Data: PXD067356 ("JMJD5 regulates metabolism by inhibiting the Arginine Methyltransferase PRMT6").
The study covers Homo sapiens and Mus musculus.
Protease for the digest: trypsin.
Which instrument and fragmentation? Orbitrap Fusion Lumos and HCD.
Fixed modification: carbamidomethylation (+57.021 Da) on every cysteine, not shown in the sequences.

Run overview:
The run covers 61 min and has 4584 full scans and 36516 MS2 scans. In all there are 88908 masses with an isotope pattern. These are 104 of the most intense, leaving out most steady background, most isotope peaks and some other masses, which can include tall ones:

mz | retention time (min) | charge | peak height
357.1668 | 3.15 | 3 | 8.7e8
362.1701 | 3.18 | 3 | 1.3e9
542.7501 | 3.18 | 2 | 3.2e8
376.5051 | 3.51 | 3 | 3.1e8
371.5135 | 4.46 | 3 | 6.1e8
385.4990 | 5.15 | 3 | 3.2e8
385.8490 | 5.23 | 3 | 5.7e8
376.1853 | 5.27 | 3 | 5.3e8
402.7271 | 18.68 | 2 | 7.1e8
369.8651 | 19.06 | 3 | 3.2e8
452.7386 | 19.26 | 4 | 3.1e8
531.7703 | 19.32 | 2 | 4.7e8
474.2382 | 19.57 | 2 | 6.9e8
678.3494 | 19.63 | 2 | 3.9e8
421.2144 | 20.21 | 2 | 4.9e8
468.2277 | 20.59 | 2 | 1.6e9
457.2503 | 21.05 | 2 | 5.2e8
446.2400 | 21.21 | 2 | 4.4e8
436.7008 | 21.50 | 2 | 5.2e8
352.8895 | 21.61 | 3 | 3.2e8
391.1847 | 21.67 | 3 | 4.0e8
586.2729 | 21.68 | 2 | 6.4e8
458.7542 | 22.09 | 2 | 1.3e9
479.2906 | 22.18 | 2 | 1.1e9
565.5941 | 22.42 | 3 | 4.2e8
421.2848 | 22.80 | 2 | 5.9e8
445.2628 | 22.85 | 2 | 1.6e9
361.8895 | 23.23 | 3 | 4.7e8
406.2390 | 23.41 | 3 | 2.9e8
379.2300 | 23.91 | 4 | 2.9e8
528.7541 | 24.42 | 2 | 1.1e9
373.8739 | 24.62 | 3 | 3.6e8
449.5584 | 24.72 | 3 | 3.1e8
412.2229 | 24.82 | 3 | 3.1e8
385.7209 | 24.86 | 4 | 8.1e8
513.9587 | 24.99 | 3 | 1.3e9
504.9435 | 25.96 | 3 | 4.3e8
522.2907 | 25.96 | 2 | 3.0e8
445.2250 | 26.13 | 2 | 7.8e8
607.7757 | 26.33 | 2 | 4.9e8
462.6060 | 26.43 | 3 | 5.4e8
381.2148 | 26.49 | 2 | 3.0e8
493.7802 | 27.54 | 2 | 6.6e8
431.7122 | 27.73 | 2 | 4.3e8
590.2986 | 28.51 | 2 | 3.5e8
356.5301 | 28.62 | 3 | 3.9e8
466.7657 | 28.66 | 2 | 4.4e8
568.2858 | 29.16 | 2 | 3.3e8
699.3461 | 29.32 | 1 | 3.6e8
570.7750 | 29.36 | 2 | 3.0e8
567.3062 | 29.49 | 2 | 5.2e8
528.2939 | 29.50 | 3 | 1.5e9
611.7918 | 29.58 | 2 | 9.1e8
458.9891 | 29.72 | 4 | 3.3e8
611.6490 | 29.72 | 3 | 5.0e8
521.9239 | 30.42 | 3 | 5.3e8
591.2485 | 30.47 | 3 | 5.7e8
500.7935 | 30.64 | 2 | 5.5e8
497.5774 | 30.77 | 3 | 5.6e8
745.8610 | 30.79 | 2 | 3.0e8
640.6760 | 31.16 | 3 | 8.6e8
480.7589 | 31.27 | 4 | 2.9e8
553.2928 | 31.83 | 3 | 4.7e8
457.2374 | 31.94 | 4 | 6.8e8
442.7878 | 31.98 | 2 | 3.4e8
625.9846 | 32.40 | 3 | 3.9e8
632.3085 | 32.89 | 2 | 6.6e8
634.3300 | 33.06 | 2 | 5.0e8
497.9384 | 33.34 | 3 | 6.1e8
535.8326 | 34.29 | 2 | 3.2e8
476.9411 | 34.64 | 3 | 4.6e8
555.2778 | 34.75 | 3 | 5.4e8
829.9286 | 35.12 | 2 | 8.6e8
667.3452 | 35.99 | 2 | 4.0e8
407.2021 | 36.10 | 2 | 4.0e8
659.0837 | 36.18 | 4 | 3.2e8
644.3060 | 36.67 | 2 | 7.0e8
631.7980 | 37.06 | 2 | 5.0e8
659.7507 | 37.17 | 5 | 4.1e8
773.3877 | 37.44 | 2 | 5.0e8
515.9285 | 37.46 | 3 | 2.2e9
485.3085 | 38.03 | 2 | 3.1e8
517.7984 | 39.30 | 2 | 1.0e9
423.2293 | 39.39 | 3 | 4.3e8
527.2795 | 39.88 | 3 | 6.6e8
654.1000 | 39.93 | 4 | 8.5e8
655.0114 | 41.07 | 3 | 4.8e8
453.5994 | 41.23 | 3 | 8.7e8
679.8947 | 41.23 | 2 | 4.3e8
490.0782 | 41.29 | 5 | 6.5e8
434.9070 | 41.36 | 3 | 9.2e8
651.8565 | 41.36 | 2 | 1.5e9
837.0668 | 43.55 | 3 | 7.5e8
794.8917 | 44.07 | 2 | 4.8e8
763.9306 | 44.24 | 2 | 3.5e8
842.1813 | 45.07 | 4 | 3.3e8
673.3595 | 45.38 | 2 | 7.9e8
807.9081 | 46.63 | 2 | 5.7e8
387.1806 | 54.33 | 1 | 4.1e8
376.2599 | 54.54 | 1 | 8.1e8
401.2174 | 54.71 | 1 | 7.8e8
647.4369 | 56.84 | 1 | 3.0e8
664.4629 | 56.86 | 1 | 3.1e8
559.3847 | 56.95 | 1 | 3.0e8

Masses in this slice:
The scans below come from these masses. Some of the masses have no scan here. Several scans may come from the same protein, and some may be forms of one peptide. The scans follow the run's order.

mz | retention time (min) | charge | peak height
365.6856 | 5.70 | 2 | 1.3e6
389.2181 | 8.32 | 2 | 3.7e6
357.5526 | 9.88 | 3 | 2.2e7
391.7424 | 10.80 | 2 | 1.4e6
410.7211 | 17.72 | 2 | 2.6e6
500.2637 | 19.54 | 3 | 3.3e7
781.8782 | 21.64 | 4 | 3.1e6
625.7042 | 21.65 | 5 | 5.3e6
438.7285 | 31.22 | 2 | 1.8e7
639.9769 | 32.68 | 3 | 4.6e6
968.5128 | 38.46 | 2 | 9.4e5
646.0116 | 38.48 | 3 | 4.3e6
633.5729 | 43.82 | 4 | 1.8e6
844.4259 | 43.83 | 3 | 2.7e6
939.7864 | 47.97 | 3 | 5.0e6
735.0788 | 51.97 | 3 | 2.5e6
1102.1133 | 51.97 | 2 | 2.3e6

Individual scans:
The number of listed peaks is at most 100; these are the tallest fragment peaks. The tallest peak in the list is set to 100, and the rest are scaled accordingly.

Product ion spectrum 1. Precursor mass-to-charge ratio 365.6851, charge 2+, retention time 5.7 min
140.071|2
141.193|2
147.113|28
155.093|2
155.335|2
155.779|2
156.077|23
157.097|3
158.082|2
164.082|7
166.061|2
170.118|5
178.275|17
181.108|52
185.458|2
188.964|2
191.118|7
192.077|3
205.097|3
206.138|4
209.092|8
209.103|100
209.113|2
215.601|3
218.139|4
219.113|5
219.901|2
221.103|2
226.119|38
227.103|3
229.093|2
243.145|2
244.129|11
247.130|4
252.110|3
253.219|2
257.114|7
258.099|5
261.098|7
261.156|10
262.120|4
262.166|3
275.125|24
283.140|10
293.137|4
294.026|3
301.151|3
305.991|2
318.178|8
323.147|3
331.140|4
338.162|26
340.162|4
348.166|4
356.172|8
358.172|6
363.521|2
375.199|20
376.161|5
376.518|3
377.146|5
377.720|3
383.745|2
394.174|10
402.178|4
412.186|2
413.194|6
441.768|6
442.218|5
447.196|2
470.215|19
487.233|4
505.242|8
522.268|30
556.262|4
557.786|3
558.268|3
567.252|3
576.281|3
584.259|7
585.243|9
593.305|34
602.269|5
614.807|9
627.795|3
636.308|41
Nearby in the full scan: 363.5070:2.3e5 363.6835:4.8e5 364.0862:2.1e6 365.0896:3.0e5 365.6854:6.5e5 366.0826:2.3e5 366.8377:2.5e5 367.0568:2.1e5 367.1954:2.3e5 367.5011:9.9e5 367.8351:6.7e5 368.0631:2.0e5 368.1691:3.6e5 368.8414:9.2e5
Candidate peptides: {"HAFGGNK": "99%"}
Protein: ATP-dependent RNA helicase DHX8 (DHX8, Q14562)
Fragment annotation: 147.113 is y1 | 181.108 is a2 | 191.118 is AF-CO internal | 205.097 is FG internal | 209.103 is b2 | 219.113 is AF internal | 229.093 is GGN internal | 243.145 is y2-H2O | 244.129 is y2-NH3 | 261.156 is y2 | 262.120 is FGG internal | 301.151 is y3-NH3 | 318.178 is y3 | 338.162 is b3-H2O | 356.172 is b3 | 358.172 is y4-NH3 | 375.199 is y4 | 376.161 is FGGN internal | 413.194 is b4 | 442.218 is a5 | 470.215 is b5 | 505.242 is y5-NH3 | 522.268 is y5 | 556.262 is a6 | 576.281 is y6-NH3 | 584.259 is b6 | 593.305 is y6

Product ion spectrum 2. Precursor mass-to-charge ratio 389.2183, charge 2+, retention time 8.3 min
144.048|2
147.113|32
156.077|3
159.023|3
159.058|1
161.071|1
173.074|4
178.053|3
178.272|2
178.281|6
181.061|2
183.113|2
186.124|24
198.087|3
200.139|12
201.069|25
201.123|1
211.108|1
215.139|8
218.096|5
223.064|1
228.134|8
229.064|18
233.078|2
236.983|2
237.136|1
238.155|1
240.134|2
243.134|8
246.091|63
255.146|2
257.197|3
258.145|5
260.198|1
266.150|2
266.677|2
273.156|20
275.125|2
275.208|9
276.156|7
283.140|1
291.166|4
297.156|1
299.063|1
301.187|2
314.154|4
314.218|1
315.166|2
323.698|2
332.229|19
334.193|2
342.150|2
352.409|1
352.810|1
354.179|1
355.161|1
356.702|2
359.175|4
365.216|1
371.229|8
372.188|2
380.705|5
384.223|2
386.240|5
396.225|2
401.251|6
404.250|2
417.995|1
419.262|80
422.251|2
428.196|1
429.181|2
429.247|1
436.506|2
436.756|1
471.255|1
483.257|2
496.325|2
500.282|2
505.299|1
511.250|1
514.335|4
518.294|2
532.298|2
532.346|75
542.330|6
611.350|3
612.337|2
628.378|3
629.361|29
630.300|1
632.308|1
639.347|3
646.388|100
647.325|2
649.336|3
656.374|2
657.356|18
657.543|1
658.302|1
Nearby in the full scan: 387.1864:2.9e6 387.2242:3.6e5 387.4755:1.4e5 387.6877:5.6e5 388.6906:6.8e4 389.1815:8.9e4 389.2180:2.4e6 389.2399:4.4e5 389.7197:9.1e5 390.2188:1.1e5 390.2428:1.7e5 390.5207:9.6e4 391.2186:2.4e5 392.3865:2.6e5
Candidate peptides: {"MNISGKK": "99%"}
Protein: ADP-ribosylation factor GTPase-activating protein 3 (ARFGAP3, Q9NP61)
Fragment annotation: 147.113 is y1 | 183.113 is IS-H2O internal | 186.124 is GK internal | 200.139 is NI-CO internal | 201.123 is IS internal | 218.096 is a2 | 228.134 is NI internal | 229.064 is b2-NH3 | 240.134 is ISG-H2O internal | 246.091 is b2 | 255.146 is SGK-H2O internal | 257.197 is y2-H2O | 258.145 is ISG internal | 266.677 is y5^2+ | 273.156 is SGK internal | 275.208 is y2 | 297.156 is NIS-H2O internal | 314.218 is y3-H2O | 315.166 is NIS internal | 323.698 is y6^2+ | 332.229 is y3 | 342.150 is b3-NH3 | 359.175 is b3 | 372.188 is NISG internal | 380.705 is precursor-NH3^2+ | 386.240 is ISGK internal | 401.251 is y4-H2O | 419.262 is y4 | 428.196 is b4-H2O | 429.181 is b4-NH3 | 514.335 is y5-H2O | 532.346 is y5 | 628.378 is y6-H2O | 629.361 is y6-NH3 | 646.388 is y6

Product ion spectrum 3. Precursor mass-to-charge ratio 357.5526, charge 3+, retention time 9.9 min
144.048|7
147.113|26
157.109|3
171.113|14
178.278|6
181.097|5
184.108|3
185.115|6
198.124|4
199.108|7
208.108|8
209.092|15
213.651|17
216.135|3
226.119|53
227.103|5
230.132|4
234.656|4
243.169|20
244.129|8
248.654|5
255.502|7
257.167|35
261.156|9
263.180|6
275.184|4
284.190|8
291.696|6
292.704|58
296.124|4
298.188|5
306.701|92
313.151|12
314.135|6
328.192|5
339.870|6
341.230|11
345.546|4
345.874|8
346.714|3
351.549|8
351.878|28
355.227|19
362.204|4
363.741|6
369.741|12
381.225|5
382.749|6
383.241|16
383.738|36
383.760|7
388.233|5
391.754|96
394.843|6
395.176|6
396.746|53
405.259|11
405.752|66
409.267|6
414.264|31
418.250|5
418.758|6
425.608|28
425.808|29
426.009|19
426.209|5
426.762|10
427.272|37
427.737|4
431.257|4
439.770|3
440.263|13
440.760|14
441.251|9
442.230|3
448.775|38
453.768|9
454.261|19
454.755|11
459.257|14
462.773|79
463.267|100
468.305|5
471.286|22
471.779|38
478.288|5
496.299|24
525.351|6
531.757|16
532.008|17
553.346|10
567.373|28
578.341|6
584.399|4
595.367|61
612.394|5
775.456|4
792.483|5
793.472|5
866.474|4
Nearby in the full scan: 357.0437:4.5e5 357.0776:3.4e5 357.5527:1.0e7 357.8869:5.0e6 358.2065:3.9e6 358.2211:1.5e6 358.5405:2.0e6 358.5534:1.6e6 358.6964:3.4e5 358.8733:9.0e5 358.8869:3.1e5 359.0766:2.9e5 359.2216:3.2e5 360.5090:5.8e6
Candidate peptides: {"RLRSVPTNK": "99%"}
Protein: ADP-ribosylation factor GTPase-activating protein 3 (ARFGAP3, Q9NP61)
Fragment annotation: 147.113 is y1 | 213.651 is b3^2+ | 230.132 is y4^2+ | 244.129 is y2-NH3 | 248.654 is b4-NH3^2+ | 257.167 is b4^2+ | 261.156 is y2 | 298.188 is b5-NH3^2+ | 306.701 is b5^2+ | 313.151 is PTN internal | 346.714 is b6-NH3^2+ | 351.549 is precursor-H2O^3+ | 351.878 is precursor-NH3^3+ | 355.227 is b6^2+ | 362.204 is y3 | 396.746 is b7-H2O^2+ | 405.752 is b7^2+ | 409.267 is b3-NH3 | 440.263 is RSVP internal | 442.230 is y4-NH3 | 453.768 is b8-H2O^2+ | 454.261 is b8-NH3^2+ | 459.257 is y4 | 462.773 is b8^2+ | 496.299 is b4-NH3 | 584.399 is a5 | 595.367 is b5-NH3 | 612.394 is b5 | 792.483 is b7-H2O | 793.472 is b7-NH3

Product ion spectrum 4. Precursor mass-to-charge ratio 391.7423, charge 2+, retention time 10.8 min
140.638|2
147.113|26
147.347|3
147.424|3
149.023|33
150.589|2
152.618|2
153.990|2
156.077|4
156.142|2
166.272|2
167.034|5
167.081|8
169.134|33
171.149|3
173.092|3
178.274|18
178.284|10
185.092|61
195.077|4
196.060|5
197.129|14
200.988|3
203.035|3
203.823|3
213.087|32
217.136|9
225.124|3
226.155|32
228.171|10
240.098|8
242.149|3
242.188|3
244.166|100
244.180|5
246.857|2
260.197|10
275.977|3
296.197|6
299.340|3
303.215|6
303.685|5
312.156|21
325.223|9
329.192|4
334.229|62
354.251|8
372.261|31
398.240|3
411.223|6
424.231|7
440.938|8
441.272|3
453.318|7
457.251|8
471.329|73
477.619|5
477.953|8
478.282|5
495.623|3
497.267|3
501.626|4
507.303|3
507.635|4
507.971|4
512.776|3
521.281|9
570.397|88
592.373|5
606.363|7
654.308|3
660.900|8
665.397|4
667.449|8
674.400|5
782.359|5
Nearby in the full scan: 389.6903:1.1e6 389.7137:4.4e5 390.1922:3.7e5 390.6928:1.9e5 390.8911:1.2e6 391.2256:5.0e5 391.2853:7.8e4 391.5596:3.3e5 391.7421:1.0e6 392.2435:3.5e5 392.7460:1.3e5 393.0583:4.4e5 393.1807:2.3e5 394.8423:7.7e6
Candidate peptides: {"DPVVKPK": "99%"}
Protein: ATP-dependent RNA helicase DHX8 (DHX8, Q14562) (or a close relative)
Fragment annotation: 147.113 is y1 | 169.134 is PV-CO internal | 185.092 is a2 | 195.077 is b2-H2O | 197.129 is PV internal | 213.087 is b2 | 226.155 is y2-H2O | 228.171 is VK internal | 244.166 is y2 | 296.197 is PVV internal | 312.156 is b3 | 325.223 is VKP internal | 334.229 is y6^2+ | 354.251 is y3-H2O | 372.261 is y3 | 411.223 is b4 | 453.318 is y4-H2O | 471.329 is y4 | 570.397 is y5 | 667.449 is y6

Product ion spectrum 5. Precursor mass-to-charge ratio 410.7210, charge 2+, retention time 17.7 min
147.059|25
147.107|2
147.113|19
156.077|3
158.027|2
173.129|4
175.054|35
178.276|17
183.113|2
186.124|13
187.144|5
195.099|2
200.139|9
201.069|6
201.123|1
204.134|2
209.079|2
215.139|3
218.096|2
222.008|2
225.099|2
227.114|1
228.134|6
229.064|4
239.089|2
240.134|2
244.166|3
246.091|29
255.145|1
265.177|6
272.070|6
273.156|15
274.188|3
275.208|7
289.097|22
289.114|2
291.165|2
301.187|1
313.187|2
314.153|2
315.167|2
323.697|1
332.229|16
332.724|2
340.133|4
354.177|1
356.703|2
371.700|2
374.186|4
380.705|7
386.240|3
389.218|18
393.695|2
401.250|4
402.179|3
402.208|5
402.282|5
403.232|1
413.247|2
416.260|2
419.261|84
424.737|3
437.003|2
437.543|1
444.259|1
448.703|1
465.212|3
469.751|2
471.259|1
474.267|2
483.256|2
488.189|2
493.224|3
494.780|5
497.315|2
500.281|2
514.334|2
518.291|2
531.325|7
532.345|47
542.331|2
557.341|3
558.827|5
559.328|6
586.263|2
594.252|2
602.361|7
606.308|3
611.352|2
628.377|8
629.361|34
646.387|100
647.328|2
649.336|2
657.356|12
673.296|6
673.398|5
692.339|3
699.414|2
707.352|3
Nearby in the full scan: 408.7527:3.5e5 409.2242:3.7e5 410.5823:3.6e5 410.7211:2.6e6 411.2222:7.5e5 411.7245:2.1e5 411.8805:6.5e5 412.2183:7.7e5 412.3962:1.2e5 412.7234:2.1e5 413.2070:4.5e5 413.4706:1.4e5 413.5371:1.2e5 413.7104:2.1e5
Against scan 2, this peptide measures about 43.01 Da heavier. Recurring here: scan 2's y1, y2, y3, y4, y5, y6 and y6^2+. Moved by the same mass: that scan's b2 to 289.097, b3 to 402.179.
Candidate peptides: {"[Carbamyl]-MNISGKK": "85%"}
Protein: ADP-ribosylation factor GTPase-activating protein 3 (ARFGAP3, Q9NP61)
Fragment annotation: 147.059 is a1 | 147.113 is y1 | 173.129 is IS-CO internal | 175.054 is b1 | 183.113 is IS-H2O internal | 186.124 is GK internal | 200.139 is NI-CO internal | 201.123 is IS internal | 228.134 is NI internal | 255.145 is SGK-H2O internal | 272.070 is b2-NH3 | 273.156 is SGK internal | 275.208 is y2 | 289.097 is b2 | 315.167 is NIS internal | 323.697 is y6^2+ | 332.229 is y3 | 374.186 is a3 | 386.240 is ISGK internal | 401.250 is y4-H2O | 402.179 is b3 | 402.208 is precursor-NH3^2+ | 419.261 is y4 | 514.334 is y5-H2O | 532.345 is y5 | 628.377 is y6-H2O | 629.361 is y6-NH3 | 646.387 is y6

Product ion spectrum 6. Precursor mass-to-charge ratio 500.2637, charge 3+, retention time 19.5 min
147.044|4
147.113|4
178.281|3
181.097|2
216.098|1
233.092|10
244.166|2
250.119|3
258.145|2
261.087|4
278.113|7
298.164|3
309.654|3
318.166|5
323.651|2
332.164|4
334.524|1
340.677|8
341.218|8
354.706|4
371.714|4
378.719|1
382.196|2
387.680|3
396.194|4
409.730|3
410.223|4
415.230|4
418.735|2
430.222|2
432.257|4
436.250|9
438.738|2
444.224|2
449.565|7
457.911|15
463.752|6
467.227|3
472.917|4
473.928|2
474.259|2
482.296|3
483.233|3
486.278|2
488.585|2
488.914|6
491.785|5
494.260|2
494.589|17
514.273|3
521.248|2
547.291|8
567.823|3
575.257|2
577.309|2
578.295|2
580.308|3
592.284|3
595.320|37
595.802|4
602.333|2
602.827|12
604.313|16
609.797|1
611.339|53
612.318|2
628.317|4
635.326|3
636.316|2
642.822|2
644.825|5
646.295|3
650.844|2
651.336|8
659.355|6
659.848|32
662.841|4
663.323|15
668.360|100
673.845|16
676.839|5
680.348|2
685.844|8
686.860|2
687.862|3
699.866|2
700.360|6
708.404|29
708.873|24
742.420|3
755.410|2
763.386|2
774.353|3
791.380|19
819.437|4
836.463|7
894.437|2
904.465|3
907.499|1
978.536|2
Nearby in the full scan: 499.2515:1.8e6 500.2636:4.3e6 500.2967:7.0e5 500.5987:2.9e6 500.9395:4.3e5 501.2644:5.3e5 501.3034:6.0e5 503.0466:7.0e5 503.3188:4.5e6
Candidate peptides: {"YNSRAAQLYREK": "99%"}
Protein: ADP-ribosylation factor GTPase-activating protein 3 (ARFGAP3, Q9NP61)
Fragment annotation: 147.113 is y1 | 250.119 is a2 | 258.145 is y2-H2O | 261.087 is b2-NH3 | 278.113 is b2 | 298.164 is y4^2+ | 323.651 is b6-NH3^2+ | 332.164 is b6^2+ | 354.706 is y5^2+ | 387.680 is b7-NH3^2+ | 396.194 is b7^2+ | 409.730 is y6-H2O^2+ | 410.223 is y6-NH3^2+ | 415.230 is y3-NH3 | 418.735 is y6^2+ | 432.257 is y3 | 444.224 is b8-NH3^2+ | 494.260 is precursor-H2O^3+ | 494.589 is precursor-NH3^3+ | 521.248 is b4 | 567.823 is y9^2+ | 575.257 is b5-NH3 | 577.309 is y4-H2O | 578.295 is y4-NH3 | 592.284 is b5 | 595.320 is y4 | 602.333 is y10-H2O^2+ | 602.827 is y10-NH3^2+ | 611.339 is y10^2+ | 612.318 is b10^2+ | 635.326 is a6 | 646.295 is b6-NH3 | 659.355 is y11-H2O^2+ | 659.848 is y11-NH3^2+ | 663.323 is b6 | 668.360 is y11^2+ | 676.839 is b11^2+ | 708.404 is y5 | 763.386 is a7 | 774.353 is b7-NH3 | 791.380 is b7 | 819.437 is y6-NH3 | 836.463 is y6 | 904.465 is b8 | 907.499 is y7 | 978.536 is y8

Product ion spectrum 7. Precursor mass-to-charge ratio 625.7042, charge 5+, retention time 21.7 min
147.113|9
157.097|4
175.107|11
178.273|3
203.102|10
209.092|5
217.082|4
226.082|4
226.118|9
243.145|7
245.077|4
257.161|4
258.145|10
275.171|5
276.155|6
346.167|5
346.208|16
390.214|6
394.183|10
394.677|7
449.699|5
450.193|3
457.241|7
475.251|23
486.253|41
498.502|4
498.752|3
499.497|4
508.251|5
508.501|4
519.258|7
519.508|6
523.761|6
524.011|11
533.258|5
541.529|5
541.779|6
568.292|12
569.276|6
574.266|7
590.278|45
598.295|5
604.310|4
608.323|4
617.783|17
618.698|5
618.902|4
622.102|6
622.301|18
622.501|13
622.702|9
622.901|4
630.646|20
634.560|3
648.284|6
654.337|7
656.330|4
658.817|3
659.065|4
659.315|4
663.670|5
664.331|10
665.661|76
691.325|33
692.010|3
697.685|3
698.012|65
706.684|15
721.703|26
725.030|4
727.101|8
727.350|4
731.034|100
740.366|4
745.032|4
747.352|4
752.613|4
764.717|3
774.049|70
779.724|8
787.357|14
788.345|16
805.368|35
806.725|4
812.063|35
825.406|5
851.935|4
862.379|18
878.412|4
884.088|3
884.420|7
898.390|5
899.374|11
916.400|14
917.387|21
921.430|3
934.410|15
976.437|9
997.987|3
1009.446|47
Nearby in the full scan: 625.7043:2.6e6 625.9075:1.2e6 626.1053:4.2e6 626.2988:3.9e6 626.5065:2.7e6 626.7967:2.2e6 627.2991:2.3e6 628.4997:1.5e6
Candidate peptides: {"TTGYSDRPTARRKPDYEPVENTDEAQK": "99%"}
Protein: ADP-ribosylation factor GTPase-activating protein 3 (ARFGAP3, Q9NP61)
Fragment annotation: 147.113 is y1 | 175.107 is a2 | 203.102 is b2 | 217.082 is TD internal | 245.077 is DE internal | 257.161 is y2-H2O | 258.145 is y2-NH3 | 275.171 is y2 | 346.167 is y6^2+ | 346.208 is y3 | 394.183 is y7-H2O^2+ | 394.677 is y7-NH3^2+ | 457.241 is y4-H2O | 475.251 is y4 | 568.292 is b15^3+ | 590.278 is y5 | 622.102 is precursor-H2O^5+ | 622.301 is precursor-NH3^5+ | 622.501 is precursor-NH3^5+ iso1 | 622.702 is precursor-NH3^5+ iso2 | 622.901 is precursor-NH3^5+ iso3 | 665.661 is b17^3+ | 691.325 is y6 | 698.012 is b18^3+ | 731.034 is b19^3+ | 774.049 is b20^3+ | 787.357 is y7-H2O | 788.345 is y7-NH3 | 805.368 is y7 | 812.063 is b21^3+ | 851.935 is b15^2+ | 884.088 is b23^3+ | 884.420 is b23^3+ iso1 | 916.400 is y8-H2O | 917.387 is y8-NH3 | 934.410 is y8 | 997.987 is b17^2+
Probable co-eluting peptide: NKFDVDAADEK, charge 2, m/z 626.30; its peaks: 243.145 is b2 | 276.155 is y2 | 390.214 is b3 | 533.258 is y5 | 604.310 is b5 | 648.284 is y6 | 747.352 is y7 | 862.379 is y8 | 976.437 is b9 | 1009.446 is y9

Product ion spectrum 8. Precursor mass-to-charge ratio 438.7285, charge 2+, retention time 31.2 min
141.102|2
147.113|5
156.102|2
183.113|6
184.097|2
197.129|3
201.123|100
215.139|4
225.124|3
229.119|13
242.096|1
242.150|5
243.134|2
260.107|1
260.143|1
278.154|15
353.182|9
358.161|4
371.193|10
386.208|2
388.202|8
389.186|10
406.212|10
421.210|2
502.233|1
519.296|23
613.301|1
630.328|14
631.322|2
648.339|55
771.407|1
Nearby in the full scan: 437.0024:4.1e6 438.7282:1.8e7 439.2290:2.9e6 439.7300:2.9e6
Candidate peptides: {"DLEIQMK": "98%"}
Protein: ADP-ribosylation factor GTPase-activating protein 3 (ARFGAP3, Q9NP61)
Fragment annotation: 147.113 is y1 | 201.123 is a2 | 215.139 is LE-CO internal | 225.124 is LE-H2O internal | 229.119 is b2 | 242.150 is IQ internal | 243.134 is LE internal | 260.107 is QM internal | 260.143 is y2-H2O | 278.154 is y2 | 353.182 is EIQ-H2O internal | 358.161 is b3 | 371.193 is EIQ internal | 388.202 is y3-H2O | 389.186 is y3-NH3 | 406.212 is y3 | 502.233 is EIQM internal | 519.296 is y4 | 630.328 is y5-H2O | 648.339 is y5

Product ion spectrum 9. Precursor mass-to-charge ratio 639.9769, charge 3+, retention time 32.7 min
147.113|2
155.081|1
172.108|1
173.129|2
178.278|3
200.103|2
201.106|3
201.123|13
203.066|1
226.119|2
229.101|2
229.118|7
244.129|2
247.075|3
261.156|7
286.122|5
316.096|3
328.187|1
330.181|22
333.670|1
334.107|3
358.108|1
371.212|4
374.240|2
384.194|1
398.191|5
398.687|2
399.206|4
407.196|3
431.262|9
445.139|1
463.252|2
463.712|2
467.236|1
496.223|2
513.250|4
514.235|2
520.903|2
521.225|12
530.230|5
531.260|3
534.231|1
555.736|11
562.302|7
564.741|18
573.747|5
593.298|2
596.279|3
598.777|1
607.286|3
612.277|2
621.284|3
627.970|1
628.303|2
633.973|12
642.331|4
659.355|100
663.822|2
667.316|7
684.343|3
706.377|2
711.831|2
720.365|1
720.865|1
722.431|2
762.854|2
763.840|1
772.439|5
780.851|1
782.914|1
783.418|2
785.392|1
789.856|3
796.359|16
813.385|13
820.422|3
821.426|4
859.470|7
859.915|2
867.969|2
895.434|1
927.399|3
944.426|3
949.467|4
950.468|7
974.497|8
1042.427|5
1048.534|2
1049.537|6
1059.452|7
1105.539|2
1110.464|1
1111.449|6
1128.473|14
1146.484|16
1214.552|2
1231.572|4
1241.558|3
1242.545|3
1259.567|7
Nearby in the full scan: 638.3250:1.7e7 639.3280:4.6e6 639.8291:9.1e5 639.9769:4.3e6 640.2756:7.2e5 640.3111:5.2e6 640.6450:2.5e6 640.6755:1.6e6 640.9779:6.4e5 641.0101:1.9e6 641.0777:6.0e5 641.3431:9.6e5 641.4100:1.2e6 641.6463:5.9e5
Candidate peptides: {"QAQREAEMDSIPMGLNK": "99%"}
Protein: ATP-dependent RNA helicase DHX8 (DHX8, Q14562)
Fragment annotation: 147.113 is y1 | 172.108 is a2 | 173.129 is SI-CO internal | 200.103 is b2 | 201.106 is PM-CO internal | 201.123 is SI internal | 203.066 is DS internal | 229.101 is PM internal | 244.129 is y2-NH3 | 247.075 is MD internal | 261.156 is y2 | 286.122 is PMG internal | 316.096 is MDS-H2O internal | 330.181 is y6^2+ | 333.670 is b6-H2O^2+ | 334.107 is MDS internal | 374.240 is y3 | 398.191 is b7-H2O^2+ | 398.687 is b7-NH3^2+ | 399.206 is IPMG internal | 407.196 is b7^2+ | 431.262 is y4 | 463.712 is b8-H2O^2+ | 467.236 is b4-NH3 | 513.250 is PMGLN internal | 521.225 is b9-H2O^2+ | 530.230 is b9^2+ | 562.302 is y5 | 564.741 is b10-H2O^2+ | 573.747 is b10^2+ | 596.279 is b5-NH3 | 621.284 is b11-H2O^2+ | 633.973 is precursor-H2O^3+ | 642.331 is y6-NH3 | 659.355 is y6 | 667.316 is b6-NH3 | 684.343 is b6 | 763.840 is b14-H2O^2+ | 772.439 is y7 | 785.392 is a7 | 796.359 is b7-NH3 | 813.385 is b7 | 859.470 is y8 | 859.915 is y15^2+ | 895.434 is y16^2+ | 927.399 is b8-NH3 | 944.426 is b8 | 974.497 is y9 | 1042.427 is b9-NH3 | 1059.452 is b9 | 1105.539 is y10 | 1128.473 is b10-H2O | 1146.484 is b10 | 1231.572 is a11 | 1241.558 is b11-H2O | 1242.545 is b11-NH3 | 1259.567 is b11

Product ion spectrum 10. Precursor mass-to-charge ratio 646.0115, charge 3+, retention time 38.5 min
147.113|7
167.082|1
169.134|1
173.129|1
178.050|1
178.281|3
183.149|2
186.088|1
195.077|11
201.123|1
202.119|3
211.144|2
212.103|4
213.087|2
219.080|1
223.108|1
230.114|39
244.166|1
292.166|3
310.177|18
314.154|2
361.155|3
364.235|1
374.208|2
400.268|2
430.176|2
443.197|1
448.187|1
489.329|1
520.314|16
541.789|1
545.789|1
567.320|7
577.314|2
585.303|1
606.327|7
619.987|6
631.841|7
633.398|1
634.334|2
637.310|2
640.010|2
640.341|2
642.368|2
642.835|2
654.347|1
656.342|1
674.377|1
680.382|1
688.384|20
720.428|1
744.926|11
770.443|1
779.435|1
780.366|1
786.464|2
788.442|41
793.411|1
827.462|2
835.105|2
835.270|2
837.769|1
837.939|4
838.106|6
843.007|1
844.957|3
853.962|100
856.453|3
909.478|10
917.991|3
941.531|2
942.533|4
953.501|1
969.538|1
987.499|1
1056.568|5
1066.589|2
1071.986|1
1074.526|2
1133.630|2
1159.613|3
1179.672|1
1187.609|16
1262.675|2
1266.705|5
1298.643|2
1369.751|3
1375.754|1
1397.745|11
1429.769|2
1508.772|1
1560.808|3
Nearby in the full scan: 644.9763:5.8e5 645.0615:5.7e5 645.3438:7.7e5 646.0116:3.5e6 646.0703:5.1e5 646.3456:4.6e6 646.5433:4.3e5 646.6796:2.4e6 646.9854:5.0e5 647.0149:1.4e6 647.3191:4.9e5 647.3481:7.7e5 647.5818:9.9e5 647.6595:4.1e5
Candidate peptides: {"TQMSILEQRESLPIYK": "99%"}
Protein: ATP-dependent RNA helicase DHX8 (DHX8, Q14562)
Fragment annotation: 147.113 is y1 | 173.129 is SI-CO internal | 183.149 is LP-CO internal | 201.123 is SI internal | 202.119 is a2 | 211.144 is LP internal | 212.103 is b2-H2O | 213.087 is b2-NH3 | 219.080 is MS internal | 230.114 is b2 | 292.166 is y2-H2O | 310.177 is y2 | 361.155 is b3 | 374.208 is PIY internal | 430.176 is b4-H2O | 448.187 is b4 | 520.314 is y4 | 567.320 is y9^2+ | 631.841 is y10^2+ | 633.398 is y5 | 640.010 is precursor-H2O^3+ | 640.341 is precursor-NH3^3+ | 656.342 is b6-H2O | 688.384 is y11^2+ | 720.428 is y6 | 744.926 is y12^2+ | 779.435 is y13-H2O^2+ | 788.442 is y13^2+ | 844.957 is y14-H2O^2+ | 853.962 is y14^2+ | 909.478 is y15-NH3^2+ | 917.991 is y15^2+ | 1133.630 is y9 | 1262.675 is y10 | 1375.754 is y11

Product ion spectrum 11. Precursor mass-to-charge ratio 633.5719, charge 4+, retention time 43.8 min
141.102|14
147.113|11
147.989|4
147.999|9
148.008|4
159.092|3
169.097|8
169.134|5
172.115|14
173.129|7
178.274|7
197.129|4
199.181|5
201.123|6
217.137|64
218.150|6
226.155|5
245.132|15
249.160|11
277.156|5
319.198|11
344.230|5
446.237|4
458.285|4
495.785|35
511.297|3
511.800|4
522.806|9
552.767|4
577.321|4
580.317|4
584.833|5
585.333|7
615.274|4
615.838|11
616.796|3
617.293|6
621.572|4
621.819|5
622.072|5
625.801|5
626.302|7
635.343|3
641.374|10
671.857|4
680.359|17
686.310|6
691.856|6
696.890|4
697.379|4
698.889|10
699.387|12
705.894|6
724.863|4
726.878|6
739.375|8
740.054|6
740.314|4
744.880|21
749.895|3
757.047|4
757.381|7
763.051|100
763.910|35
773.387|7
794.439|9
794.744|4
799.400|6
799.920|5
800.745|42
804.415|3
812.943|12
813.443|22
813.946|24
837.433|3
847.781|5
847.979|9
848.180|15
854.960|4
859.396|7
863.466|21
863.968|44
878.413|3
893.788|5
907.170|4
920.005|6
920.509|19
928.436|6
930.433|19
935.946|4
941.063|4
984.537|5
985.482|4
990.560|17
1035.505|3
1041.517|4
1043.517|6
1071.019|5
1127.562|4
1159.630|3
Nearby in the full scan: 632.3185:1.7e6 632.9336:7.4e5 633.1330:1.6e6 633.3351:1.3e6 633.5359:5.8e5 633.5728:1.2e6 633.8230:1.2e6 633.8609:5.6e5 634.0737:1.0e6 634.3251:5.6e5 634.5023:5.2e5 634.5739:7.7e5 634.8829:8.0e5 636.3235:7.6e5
Candidate peptides: {"MLAEREEALEEADELDRLVTAK": "99%"}
Protein: Nucleolar protein 12 (NOL12, Q9UGY1)
Fragment annotation: 147.113 is y1 | 201.123 is y2-NH3 | 217.137 is a2 | 218.150 is y2 | 245.132 is b2 | 319.198 is y3 | 344.230 is y6^2+ | 458.285 is y8^2+ | 522.806 is y9^2+ | 580.317 is y10^2+ | 615.838 is y11^2+ | 680.359 is y12^2+ | 739.375 is y19^3+ | 744.880 is y13^2+ | 763.051 is y20^3+ | 800.745 is y21^3+ | 859.396 is b7 | 930.433 is b8 | 1043.517 is b9 | 1159.630 is y10

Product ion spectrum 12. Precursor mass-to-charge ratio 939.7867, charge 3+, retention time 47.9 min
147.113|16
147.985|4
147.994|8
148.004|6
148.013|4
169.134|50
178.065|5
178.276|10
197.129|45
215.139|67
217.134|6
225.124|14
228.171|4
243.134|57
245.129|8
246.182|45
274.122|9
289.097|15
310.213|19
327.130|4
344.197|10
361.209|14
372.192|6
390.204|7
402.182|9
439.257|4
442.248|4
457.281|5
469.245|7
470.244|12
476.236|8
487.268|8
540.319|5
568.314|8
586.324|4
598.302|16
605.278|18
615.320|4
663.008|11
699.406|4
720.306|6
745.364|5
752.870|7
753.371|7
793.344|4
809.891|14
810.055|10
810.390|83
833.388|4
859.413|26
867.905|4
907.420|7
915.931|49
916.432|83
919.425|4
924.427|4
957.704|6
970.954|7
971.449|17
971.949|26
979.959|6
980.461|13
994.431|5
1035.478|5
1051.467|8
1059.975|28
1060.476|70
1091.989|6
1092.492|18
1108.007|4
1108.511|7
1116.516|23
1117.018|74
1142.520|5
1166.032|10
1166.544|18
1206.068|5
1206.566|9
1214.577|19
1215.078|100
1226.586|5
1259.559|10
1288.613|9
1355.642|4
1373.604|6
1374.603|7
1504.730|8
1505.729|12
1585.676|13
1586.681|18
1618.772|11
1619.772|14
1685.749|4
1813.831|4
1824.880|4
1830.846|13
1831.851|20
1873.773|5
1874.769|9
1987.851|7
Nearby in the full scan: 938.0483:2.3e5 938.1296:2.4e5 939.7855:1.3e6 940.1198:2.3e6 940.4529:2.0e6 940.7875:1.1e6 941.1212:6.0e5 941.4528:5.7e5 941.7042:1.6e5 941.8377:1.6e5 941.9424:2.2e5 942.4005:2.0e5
Candidate peptides: {"ELFPVLCQPDNPSVRTMLDEDDVK": "99%"}
Protein: ATP-dependent RNA helicase DHX8 (DHX8, Q14562)
Fragment annotation: 147.113 is y1 | 215.139 is a2 | 225.124 is b2-H2O | 228.171 is y2-H2O | 243.134 is b2 | 246.182 is y2 | 310.213 is PVL internal | 327.130 is PDN internal | 344.197 is FPV internal | 361.209 is y3 | 372.192 is b3-H2O | 390.204 is b3 | 402.182 is LCQ internal | 457.281 is LFPV internal | 469.245 is b4-H2O | 470.244 is PVLC internal | 476.236 is y4 | 568.314 is b5-H2O | 586.324 is b5 | 598.302 is PVLCQ internal | 605.278 is y5 | 699.406 is b6 | 720.306 is y6 | 752.870 is y13^2+ | 753.371 is y13^2+ iso1 | 809.891 is y14^2+ | 810.055 is y21^3+ | 833.388 is y7 | 907.420 is y16-NH3^2+ | 915.931 is y16^2+ | 916.432 is y16^2+ iso1 | 970.954 is y17-H2O^2+ | 971.449 is y17-NH3^2+ | 971.949 is y17-NH3^2+ iso1 | 979.959 is y17^2+ | 980.461 is y17^2+ iso1 | 1051.467 is y18-NH3^2+ | 1059.975 is y18^2+ | 1060.476 is y18^2+ iso1 | 1108.007 is y19-NH3^2+ | 1108.511 is y19-NH3^2+ iso1 | 1116.516 is y19^2+ | 1206.068 is y21-NH3^2+ | 1206.566 is y21-NH3^2+ iso1 | 1214.577 is y21^2+ | 1504.730 is y13 | 1505.729 is y13 iso1 | 1618.772 is y14 | 1619.772 is y14 iso1 | 1813.831 is y16-NH3 | 1830.846 is y16 | 1831.851 is y16 iso1

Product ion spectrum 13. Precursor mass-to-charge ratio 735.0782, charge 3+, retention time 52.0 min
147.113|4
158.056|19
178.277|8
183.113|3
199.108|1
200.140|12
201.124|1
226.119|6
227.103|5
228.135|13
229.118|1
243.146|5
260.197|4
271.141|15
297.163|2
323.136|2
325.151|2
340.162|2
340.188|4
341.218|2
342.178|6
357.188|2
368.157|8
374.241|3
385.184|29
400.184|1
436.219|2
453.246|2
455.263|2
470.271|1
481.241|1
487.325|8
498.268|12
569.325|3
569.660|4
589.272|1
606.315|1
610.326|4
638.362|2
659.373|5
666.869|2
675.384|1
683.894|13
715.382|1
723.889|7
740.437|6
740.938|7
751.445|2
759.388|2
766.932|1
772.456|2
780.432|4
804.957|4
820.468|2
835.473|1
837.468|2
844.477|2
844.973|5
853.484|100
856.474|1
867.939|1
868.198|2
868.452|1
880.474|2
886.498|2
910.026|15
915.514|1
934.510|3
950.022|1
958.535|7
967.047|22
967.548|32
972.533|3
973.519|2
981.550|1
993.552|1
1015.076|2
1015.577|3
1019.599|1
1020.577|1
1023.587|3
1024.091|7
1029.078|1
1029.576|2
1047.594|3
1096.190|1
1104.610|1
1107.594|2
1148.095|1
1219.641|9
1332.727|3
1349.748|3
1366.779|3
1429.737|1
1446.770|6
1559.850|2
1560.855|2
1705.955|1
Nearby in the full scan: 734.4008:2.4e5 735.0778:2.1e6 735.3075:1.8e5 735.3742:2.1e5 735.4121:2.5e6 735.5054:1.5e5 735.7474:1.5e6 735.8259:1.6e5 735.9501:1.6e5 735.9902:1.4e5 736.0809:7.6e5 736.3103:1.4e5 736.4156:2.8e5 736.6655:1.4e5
Candidate peptides: {"[Carbamyl]-NINLPEIPRNINIGDLNIK": "90%"}
Protein: AP-3 complex subunit sigma-2 (AP3S2, P59780) (or a close relative)
Fragment annotation: 147.113 is y1 | 158.056 is b1 | 199.108 is PE-CO internal | 200.140 is IN-CO internal | 201.124 is DL-CO internal | 227.103 is PE internal | 228.135 is IN internal | 229.118 is DL internal | 243.146 is a2 | 260.197 is y2 | 271.141 is b2 | 340.188 is LPE internal | 341.218 is INL internal | 342.178 is NIN internal | 357.188 is a3 | 368.157 is b3-NH3 | 374.241 is y3 | 385.184 is b3 | 400.184 is NIGD internal | 455.263 is NINI internal | 470.271 is a4 | 481.241 is b4-NH3 | 487.325 is y4 | 498.268 is b4 | 659.373 is y6 | 675.384 is y12-NH3^2+ | 683.894 is y12^2+ | 740.437 is y13^2+ | 740.938 is y13^2+ iso1 | 772.456 is y7 | 804.957 is y14^2+ | 844.477 is y15-H2O^2+ | 844.973 is y15-NH3^2+ | 853.484 is y15^2+ | 886.498 is y8 | 910.026 is y16^2+ | 958.535 is y17-NH3^2+ | 967.047 is y17^2+ | 967.548 is y17^2+ iso1 | 1015.076 is y18-NH3^2+ | 1015.577 is y18-NH3^2+ iso1 | 1023.587 is y18^2+ | 1024.091 is y18^2+ iso1 | 1349.748 is y12-NH3 | 1366.779 is y12 | 1705.955 is y15

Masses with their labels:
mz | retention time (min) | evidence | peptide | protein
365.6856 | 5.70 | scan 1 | HAFGGNK | DHX8
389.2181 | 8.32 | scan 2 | MNISGKK | ARFGAP3
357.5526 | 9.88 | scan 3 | RLRSVPTNK | ARFGAP3
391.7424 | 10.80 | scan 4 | DPVVKPK | DHX8 (or a close relative)
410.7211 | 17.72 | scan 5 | [Carbamyl]-MNISGKK | ARFGAP3
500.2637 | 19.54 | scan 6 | YNSRAAQLYREK | ARFGAP3
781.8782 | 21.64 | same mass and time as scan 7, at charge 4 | TTGYSDRPTARRKPDYEPVENTDEAQK | ARFGAP3
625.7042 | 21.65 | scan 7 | TTGYSDRPTARRKPDYEPVENTDEAQK | ARFGAP3
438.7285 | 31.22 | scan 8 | DLEIQMK | ARFGAP3
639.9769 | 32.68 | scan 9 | QAQREAEMDSIPMGLNK | DHX8
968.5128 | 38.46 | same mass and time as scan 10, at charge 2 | TQMSILEQRESLPIYK | DHX8
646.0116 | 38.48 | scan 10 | TQMSILEQRESLPIYK | DHX8
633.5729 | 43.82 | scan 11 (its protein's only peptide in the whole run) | MLAEREEALEEADELDRLVTAK | NOL12 (rests on one peptide)
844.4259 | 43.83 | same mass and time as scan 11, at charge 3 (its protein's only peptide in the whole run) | MLAEREEALEEADELDRLVTAK | NOL12 (rests on one peptide)
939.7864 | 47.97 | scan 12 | ELFPVLCQPDNPSVRTMLDEDDVK | DHX8
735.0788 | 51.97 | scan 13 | [Carbamyl]-NINLPEIPRNINIGDLNIK | AP3S2 (or a close relative)
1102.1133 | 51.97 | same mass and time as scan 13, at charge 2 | [Carbamyl]-NINLPEIPRNINIGDLNIK | AP3S2 (or a close relative)

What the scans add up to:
- Scans 1, 4, 9, 10 and 12: 5 peptides of ATP-dependent RNA helicase DHX8 (DHX8, Q14562). These scans cover residues 103-109, 117-140, 491-507, 541-547 and 554-569 of its 1220 residues. 1 of the peptides could also come from a close relative.
- Scans 2, 3, 5, 6, 7 and 8: 5 peptides of ADP-ribosylation factor GTPase-activating protein 3 (ARFGAP3, Q9NP61). These scans cover residues 15-23, 105-116, 281-287, 292-298 and 393-419 of its 516 residues.